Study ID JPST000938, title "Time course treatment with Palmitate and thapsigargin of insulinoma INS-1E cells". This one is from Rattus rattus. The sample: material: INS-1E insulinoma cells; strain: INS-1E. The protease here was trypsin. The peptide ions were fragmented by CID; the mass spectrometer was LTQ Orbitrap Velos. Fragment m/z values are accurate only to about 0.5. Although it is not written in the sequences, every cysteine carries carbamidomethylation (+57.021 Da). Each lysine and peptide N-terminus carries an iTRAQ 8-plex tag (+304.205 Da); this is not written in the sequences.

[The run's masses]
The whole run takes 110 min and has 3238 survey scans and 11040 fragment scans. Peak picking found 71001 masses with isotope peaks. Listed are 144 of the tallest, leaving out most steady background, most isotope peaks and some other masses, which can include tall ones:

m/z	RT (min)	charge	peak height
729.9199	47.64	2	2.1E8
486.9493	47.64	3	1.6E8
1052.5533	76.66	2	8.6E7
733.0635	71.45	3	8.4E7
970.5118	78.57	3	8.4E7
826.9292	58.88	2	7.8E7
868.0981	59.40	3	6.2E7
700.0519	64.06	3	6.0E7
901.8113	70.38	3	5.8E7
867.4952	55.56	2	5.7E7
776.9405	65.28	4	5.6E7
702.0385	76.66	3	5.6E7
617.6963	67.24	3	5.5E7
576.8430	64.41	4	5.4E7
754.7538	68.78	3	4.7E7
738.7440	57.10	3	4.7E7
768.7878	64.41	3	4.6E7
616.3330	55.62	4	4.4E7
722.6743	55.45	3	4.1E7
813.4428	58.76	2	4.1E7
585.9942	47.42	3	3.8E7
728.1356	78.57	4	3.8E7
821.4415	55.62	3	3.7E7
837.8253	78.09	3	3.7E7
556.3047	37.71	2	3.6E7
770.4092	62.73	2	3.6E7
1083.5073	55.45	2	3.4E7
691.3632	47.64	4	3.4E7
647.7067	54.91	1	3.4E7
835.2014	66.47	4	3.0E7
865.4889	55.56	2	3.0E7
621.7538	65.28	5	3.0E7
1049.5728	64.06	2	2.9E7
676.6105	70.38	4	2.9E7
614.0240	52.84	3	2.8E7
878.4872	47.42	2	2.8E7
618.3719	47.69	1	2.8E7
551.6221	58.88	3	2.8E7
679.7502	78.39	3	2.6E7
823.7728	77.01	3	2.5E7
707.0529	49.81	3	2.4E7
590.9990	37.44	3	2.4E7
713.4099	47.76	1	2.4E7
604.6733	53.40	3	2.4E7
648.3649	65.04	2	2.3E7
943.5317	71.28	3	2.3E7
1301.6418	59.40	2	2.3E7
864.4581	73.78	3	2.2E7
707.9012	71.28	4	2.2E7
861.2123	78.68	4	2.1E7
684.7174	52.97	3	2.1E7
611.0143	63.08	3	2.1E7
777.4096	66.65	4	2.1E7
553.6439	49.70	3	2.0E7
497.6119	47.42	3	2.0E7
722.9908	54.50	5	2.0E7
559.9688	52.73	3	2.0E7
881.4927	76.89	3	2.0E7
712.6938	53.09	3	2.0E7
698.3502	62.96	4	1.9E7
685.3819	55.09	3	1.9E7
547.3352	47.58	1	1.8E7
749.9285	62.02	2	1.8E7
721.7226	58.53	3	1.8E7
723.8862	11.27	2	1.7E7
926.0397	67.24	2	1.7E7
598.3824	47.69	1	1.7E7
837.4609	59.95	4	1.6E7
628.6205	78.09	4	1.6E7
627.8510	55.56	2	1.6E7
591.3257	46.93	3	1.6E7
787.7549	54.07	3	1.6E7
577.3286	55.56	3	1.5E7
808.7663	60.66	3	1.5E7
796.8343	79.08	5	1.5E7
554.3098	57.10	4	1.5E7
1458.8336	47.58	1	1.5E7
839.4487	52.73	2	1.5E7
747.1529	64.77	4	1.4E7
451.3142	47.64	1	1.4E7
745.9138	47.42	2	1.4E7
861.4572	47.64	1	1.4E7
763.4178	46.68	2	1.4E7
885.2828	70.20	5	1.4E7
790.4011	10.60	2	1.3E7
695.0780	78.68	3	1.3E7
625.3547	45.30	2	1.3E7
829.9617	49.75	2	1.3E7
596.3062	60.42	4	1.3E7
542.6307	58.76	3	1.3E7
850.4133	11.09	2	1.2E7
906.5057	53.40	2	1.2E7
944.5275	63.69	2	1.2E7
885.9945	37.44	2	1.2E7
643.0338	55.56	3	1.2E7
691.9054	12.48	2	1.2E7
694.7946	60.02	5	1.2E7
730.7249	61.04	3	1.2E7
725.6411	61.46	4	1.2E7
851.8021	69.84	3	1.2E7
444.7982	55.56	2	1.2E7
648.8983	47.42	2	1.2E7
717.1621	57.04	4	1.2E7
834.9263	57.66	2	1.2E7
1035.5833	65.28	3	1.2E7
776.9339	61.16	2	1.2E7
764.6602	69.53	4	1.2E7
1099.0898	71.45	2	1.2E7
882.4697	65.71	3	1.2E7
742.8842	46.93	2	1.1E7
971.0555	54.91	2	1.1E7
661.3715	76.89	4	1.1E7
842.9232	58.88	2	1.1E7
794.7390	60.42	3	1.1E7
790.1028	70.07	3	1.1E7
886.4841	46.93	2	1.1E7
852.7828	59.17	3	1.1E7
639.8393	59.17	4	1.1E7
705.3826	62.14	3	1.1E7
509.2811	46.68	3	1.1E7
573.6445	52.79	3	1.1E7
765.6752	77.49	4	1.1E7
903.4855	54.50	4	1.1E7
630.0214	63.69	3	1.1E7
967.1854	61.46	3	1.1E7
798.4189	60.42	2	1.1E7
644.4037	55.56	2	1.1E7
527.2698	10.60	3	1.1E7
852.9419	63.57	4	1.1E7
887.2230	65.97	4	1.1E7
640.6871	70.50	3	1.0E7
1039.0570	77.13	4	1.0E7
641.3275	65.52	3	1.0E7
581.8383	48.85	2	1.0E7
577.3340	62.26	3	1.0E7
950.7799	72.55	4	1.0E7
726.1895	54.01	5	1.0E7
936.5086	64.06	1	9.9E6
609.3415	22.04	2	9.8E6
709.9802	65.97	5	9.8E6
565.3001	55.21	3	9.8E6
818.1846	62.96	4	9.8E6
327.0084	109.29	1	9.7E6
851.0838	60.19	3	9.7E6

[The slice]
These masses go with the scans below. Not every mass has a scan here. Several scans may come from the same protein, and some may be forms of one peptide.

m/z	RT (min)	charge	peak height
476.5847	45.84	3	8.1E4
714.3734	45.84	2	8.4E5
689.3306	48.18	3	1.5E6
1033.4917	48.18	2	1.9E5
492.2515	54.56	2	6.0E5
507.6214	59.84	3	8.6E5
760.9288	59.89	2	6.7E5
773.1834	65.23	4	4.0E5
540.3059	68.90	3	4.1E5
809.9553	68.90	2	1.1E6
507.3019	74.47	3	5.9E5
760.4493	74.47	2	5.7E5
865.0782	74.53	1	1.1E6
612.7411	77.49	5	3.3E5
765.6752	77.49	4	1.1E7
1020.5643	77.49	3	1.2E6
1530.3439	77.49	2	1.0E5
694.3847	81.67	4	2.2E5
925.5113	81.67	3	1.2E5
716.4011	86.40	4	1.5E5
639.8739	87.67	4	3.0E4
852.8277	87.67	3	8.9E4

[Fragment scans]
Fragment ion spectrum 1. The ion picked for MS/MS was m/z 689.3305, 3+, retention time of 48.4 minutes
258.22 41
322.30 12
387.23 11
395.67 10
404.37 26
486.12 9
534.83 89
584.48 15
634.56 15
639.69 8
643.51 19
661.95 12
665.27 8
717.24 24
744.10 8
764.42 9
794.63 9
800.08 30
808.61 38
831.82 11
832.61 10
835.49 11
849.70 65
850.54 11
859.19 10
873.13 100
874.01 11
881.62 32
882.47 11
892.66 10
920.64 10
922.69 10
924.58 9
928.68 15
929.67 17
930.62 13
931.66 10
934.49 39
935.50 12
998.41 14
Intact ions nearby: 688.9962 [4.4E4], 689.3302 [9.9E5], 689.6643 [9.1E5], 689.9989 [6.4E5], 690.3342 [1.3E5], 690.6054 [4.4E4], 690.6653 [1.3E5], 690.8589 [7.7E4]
Matches:
- VTERYDVTW(+31.99)EEM(+15.99)R | good, 85%
Matched peaks:
873.13: b11²⁺
534.83: b6²⁺
808.61: b10²⁺
404.37: b1
717.24: y10²⁺
634.56: b3
584.48: b7²⁺
998.41: y7
322.30: y2
831.82: y12²⁺
744.10: b9²⁺

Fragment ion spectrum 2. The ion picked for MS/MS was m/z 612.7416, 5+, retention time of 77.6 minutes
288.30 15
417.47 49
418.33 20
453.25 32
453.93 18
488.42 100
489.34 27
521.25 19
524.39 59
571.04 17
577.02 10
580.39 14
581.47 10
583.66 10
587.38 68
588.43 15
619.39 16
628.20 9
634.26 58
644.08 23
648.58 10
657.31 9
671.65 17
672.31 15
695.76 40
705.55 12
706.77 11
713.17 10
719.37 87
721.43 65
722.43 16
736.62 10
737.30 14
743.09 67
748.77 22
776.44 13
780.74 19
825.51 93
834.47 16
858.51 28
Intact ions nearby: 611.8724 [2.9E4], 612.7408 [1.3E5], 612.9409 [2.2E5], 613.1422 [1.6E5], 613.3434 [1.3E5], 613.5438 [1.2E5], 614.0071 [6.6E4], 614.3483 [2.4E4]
Matches:
- SEAELAAALGDKHVLETEVAELR | firm, 99%
Matched peaks:
488.42: y4
825.51: b18³⁺
719.37: y17³⁺
587.38: y5
743.09: y18³⁺
721.43: b4
634.26: y14³⁺
417.47: y3
695.76: y16³⁺
858.51: b19³⁺
489.34: y4 M+1
748.77: b16³⁺
418.33: y3 M+1
521.25: b2
780.74: y19³⁺
722.43: b4 M+1
834.47: b5
588.43: y5 M+1
288.30: y2
577.02: y12³⁺
648.58: y11²⁺

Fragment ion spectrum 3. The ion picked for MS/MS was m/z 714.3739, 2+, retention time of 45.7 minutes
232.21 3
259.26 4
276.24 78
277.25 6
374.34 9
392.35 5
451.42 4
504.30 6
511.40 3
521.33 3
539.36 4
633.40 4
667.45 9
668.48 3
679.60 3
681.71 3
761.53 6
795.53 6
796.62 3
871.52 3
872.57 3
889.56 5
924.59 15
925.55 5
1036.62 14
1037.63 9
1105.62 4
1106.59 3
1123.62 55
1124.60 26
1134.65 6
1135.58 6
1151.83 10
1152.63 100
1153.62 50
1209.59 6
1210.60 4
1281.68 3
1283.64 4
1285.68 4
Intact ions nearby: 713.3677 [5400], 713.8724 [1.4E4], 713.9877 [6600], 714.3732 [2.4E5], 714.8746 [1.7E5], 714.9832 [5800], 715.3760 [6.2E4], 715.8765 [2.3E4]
Matches:
- SFQQELDTR | firm, 99%
Matched peaks:
1152.63: b7
276.24: y2
1153.62: b7 M+1
924.59: b5
1036.62: y8
667.45: b3
1037.63: b6
374.34: y3-NH3
1135.58: b7-NH3
504.30: y4
761.53: y6
1134.65: b7-H2O
795.53: b4
392.35: b1
925.55: b5 M+1
889.56: y7
259.26: y2-NH3
633.40: y5
539.36: b2
796.62: b4 M+1
871.52: y7-H2O
521.33: b2-H2O
511.40: a2
668.48: b3 M+1

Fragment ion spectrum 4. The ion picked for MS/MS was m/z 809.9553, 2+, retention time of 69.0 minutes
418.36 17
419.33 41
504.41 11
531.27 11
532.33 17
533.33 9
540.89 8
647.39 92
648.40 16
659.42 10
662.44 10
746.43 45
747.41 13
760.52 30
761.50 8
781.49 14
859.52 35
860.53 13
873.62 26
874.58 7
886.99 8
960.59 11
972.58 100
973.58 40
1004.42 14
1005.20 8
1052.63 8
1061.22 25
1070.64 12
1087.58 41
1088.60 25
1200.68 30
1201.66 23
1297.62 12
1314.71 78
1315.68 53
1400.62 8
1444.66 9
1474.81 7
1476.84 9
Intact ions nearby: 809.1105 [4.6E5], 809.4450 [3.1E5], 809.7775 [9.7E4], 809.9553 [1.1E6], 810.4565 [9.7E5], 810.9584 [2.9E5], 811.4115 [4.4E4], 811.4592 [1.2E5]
Matches:
- NLDLLSQLNER | firm, 99%
Matched peaks:
972.58: y8
647.39: b3
746.43: y6
419.33: b1
1087.58: y9
973.58: y8 M+1
859.52: y7
1200.68: y10
760.52: b4
873.62: b5
532.33: b2
418.36: y3
648.40: b3 M+1
747.41: y6 M+1
860.53: y7 M+1
1070.64: b7-H2O
531.27: y4
504.41: a2
960.59: b6
659.42: y5
1444.66: b10
761.50: b4 M+1
874.58: b5 M+1

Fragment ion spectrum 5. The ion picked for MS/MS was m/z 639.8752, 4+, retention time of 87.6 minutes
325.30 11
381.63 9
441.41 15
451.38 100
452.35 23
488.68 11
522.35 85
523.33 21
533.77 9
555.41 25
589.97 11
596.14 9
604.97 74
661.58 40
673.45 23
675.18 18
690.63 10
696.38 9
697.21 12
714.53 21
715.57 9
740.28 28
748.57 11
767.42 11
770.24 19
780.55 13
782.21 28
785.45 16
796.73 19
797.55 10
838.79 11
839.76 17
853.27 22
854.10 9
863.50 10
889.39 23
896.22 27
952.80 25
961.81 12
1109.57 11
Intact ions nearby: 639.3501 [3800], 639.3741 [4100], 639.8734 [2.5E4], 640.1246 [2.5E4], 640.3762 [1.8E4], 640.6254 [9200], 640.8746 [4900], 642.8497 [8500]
Matches:
- M(+15.99)QSLTLDVLGTSELLLAK | firm, 99%
Matched peaks:
451.38: y1
522.35: y2
604.97: b8²⁺
661.58: b9²⁺
782.21: y12²⁺
896.22: b14-H2O²⁺
952.80: b15-H2O²⁺
889.39: y14²⁺
523.33: y2 M+1
675.18: y10²⁺
780.55: b4
961.81: b15²⁺
1109.57: b7
748.57: y4
589.97: y8²⁺
838.79: y13²⁺
863.50: b5-H2O

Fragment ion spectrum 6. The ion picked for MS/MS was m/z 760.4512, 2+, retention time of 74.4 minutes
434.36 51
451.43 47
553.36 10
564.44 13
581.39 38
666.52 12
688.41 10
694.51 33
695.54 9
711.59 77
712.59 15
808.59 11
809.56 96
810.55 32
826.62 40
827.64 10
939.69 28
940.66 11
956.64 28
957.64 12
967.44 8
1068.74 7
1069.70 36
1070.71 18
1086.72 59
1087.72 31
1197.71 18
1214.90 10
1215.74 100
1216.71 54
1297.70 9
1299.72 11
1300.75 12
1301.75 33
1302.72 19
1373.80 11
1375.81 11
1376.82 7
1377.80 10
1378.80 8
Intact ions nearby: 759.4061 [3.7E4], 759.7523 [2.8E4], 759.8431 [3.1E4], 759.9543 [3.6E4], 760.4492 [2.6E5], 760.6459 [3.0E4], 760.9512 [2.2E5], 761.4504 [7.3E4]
Matches:
- EFIDFLK | firm, 99%
Matched peaks:
809.56: b4
711.59: y3
1086.72: y6
434.36: b1
451.43: y1
826.62: y4
581.39: b2
1069.70: b6
694.51: b3
810.55: b4 M+1
1087.72: y6 M+1
956.64: b5
939.69: y5
1070.71: b6 M+1
712.59: y3 M+1
564.44: y2
666.52: a3
957.64: b5 M+1
808.59: y4-H2O
940.66: y5 M+1
553.36: a2
827.64: y4 M+1
695.54: b3 M+1
1068.74: y6-H2O

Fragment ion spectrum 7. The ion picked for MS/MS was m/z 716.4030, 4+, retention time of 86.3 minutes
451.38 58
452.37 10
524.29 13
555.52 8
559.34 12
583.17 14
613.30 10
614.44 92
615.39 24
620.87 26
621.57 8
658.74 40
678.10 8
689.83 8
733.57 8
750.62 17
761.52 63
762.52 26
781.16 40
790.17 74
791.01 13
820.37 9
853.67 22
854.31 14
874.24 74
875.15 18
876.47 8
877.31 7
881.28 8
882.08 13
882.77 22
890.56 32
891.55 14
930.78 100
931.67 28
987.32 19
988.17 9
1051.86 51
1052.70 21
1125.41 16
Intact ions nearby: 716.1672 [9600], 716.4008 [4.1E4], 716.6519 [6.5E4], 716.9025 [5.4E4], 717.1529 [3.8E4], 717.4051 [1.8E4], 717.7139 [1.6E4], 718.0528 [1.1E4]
Matches:
- LRIGDQEFDSLPALLEFYK | firm, 99%
Matched peaks:
930.78: b14²⁺
614.44: y2
874.24: y12²⁺ or b13²⁺
790.17: b11²⁺
761.52: y3
451.38: y1
1051.86: b16²⁺
781.16: b11-H2O²⁺
890.56: y4
762.52: y3 M+1
615.39: y2 M+1
987.32: b15²⁺
1125.41: b17²⁺
891.55: y4 M+1
452.37: y1 M+1
689.83: b9²⁺
733.57: b10²⁺

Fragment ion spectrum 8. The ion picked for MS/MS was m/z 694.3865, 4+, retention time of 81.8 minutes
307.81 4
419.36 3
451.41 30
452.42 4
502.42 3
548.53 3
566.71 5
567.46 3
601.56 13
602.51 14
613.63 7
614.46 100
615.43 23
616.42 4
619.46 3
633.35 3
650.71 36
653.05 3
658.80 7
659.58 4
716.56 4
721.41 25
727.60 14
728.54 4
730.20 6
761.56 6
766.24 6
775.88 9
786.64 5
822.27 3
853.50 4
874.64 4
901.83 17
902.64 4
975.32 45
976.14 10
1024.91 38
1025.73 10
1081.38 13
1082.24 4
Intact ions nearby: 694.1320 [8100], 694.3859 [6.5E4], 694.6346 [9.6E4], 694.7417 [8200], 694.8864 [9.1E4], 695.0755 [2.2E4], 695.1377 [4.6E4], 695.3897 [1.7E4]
Matches:
- NTVAAIEEALDVDRM(+15.99)VLYK | firm, 99%
Matched peaks:
614.46: y2
975.32: b15²⁺
1024.91: b16²⁺
451.41: y1
615.43: y2 M+1
901.83: b14²⁺
727.60: y3
602.51: b9²⁺ or b3-NH3
1081.38: b17²⁺
766.24: b12²⁺
730.20: y9²⁺
761.56: b5
786.64: y10²⁺
452.42: y1 M+1
874.64: b6
728.54: y3 M+1
716.56: b11²⁺
307.81: y2²⁺
822.27: y11²⁺
419.36: b1
619.46: b3

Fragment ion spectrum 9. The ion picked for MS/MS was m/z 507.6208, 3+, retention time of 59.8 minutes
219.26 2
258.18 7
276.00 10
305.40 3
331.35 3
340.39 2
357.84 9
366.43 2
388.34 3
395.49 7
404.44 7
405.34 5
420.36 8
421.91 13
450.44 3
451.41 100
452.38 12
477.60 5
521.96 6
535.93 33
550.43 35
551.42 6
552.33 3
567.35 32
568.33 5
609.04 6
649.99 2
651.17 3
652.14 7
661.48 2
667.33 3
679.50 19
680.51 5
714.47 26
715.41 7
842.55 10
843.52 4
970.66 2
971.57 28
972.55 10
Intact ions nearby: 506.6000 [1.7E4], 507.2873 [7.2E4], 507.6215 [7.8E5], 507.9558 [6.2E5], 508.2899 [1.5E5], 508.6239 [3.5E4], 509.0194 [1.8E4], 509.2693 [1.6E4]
Matches:
- DFFQEVK | firm, 99%
Matched peaks:
451.41: y1
550.43: y2
535.93: b6²⁺
567.35: b2
971.57: b5
714.47: b3
679.50: y3
421.91: b4²⁺
452.38: y1 M+1
972.55: b5 M+1
276.00: y2²⁺
842.55: b4
357.84: b3²⁺
420.36: b1
715.41: b3 M+1
404.44: y4²⁺
680.51: y3 M+1
568.33: b2 M+1
843.52: b4 M+1
661.48: y3-H2O

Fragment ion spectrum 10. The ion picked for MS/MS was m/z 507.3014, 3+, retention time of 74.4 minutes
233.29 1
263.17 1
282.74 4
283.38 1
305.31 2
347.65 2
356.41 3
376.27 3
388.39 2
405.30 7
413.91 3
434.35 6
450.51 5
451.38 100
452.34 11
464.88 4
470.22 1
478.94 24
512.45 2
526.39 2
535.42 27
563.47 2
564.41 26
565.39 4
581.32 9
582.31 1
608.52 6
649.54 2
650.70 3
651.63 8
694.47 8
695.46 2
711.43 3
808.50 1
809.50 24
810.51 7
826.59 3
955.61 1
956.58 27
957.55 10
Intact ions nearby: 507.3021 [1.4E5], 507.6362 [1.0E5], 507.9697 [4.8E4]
Same neutral mass as scan 6, at another charge and at about the same time. Shared peaks include scan 6's b2, b3, b4, b5, y1, y2, y3 and y4.
Matches:
- EFIDFLK | firm, 99%
Matched peaks:
451.38: y1
956.58: b5
564.41: y2
478.94: b5²⁺
809.50: b4
452.34: y1 M+1
957.55: b5 M+1
581.32: b2
694.47: b3
810.51: b4 M+1
282.74: y2²⁺
565.39: y2 M+1
711.43: y3
356.41: y3²⁺
413.91: y4²⁺
826.59: y4
695.46: b3 M+1
582.31: b2 M+1

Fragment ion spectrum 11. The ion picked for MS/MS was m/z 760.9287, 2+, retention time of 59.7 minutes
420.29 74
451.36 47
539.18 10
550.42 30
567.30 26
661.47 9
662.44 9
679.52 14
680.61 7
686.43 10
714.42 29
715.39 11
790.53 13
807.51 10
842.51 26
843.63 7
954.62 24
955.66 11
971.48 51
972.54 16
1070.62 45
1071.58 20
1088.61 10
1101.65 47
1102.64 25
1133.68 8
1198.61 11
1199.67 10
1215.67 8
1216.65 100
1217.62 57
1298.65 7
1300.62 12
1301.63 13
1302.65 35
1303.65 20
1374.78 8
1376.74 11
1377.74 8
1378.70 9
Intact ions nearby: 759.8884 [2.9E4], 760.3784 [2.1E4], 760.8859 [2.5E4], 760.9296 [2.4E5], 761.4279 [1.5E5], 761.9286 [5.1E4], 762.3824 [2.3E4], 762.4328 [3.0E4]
Same neutral mass as scan 9, at another charge and at about the same time. Shared peaks include scan 9's b1, b2, b3, b4, b5, y1, y2 and y3.
Matches:
- DFFQEVK | firm, 99%
Matched peaks:
420.29: b1
971.48: b5
1101.65: y6
451.36: y1
1070.62: b6
550.42: y2
714.42: b3
567.30: b2
842.51: b4
1102.64: y6 M+1
954.62: y5
1071.58: b6 M+1
972.54: b5 M+1
679.52: y3
790.53: y4-NH3
955.66: y5 M+1
715.39: b3 M+1
686.43: a3
807.51: y4
661.47: y3-H2O
680.61: y3 M+1
843.63: b4 M+1

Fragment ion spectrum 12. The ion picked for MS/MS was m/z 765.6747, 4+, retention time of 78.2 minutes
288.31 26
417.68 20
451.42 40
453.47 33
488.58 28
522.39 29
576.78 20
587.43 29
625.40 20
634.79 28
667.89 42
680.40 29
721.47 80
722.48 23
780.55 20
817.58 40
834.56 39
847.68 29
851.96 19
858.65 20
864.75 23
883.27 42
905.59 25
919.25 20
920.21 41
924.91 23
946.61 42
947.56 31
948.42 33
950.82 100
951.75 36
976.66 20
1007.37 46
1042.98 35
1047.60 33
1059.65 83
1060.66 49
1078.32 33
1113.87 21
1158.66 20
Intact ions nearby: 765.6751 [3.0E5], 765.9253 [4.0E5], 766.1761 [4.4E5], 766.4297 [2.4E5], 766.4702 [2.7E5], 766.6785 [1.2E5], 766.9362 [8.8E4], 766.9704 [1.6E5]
Same neutral mass as scan 2, at another charge. Recurring here: scan 2's b4, b5, y2, y5, y12³⁺ and y19³⁺.
Matches:
- SEAELAAALGDKHVLETEVAELR | firm, 99%
Matched peaks:
950.82: y14²⁺
1059.65: y9
721.47: b4
1060.66: y9 M+1
1007.37: y15²⁺
667.89: b14³⁺
883.27: b12²⁺
946.61: y8
817.58: y7
834.56: b5
1042.98: y16²⁺
1047.60: b8
1078.32: y17²⁺
947.56: y8 M+1
587.43: y5
288.31: y2
905.59: b6
864.75: y12²⁺
924.91: b21³⁺
722.48: b4 M+1
1113.87: y18²⁺
780.55: y19³⁺
1158.66: y10
576.78: y12³⁺
976.66: b7

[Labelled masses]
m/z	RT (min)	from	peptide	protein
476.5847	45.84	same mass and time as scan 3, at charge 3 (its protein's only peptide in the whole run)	SFQQELDTR	Tsnax (rests on one peptide)
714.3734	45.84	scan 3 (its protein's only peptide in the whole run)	SFQQELDTR	Tsnax (rests on one peptide)
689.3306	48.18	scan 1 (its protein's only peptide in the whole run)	VTERYDVTW(+31.99)EEM(+15.99)R	Emc2 (rests on one peptide)
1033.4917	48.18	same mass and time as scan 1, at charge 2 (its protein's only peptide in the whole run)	VTERYDVTW(+31.99)EEM(+15.99)R	Emc2 (rests on one peptide)
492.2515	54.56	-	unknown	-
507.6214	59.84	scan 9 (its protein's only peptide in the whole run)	DFFQEVK	Txndc9 (rests on one peptide)
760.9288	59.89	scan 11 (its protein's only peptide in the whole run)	DFFQEVK	Txndc9 (rests on one peptide)
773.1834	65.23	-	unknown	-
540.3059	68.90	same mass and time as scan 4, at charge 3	NLDLLSQLNER	Rabgef1
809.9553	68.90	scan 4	NLDLLSQLNER	Rabgef1
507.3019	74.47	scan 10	EFIDFLK	Rabgef1
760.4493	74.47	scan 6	EFIDFLK	Rabgef1
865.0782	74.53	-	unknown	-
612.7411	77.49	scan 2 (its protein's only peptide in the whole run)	SEAELAAALGDKHVLETEVAELR	Lmnb2 (rests on one peptide)
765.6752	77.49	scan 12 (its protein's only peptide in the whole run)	SEAELAAALGDKHVLETEVAELR	Lmnb2 (rests on one peptide)
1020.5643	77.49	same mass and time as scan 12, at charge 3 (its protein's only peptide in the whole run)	SEAELAAALGDKHVLETEVAELR	Lmnb2 (rests on one peptide)
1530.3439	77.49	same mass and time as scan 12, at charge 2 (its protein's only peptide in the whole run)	SEAELAAALGDKHVLETEVAELR	Lmnb2 (rests on one peptide)
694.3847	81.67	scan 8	NTVAAIEEALDVDRM(+15.99)VLYK	Asap2
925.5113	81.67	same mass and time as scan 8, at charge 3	NTVAAIEEALDVDRM(+15.99)VLYK	Asap2
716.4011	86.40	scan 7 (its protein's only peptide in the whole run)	LRIGDQEFDSLPALLEFYK	Crk (rests on one peptide)
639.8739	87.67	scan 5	M(+15.99)QSLTLDVLGTSELLLAK	Asap2
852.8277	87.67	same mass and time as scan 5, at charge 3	M(+15.99)QSLTLDVLGTSELLLAK	Asap2

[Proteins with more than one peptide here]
- Scans 4, 6 and 10: 2 peptides of RAB guanine nucleotide exchange factor 1 (Rabgef1, A0A8I6ABA8, Rattus norvegicus). These scans cover residues 165-171 and 437-447 of its 515 residues.
- Scans 5 and 8: 2 peptides of ArfGAP with SH3 domain, ankyrin repeat and PH domain 2 (Asap2, A0A8I6GLF1, Rattus norvegicus). These scans cover residues 35-53 and 476-493 of its 1003 residues.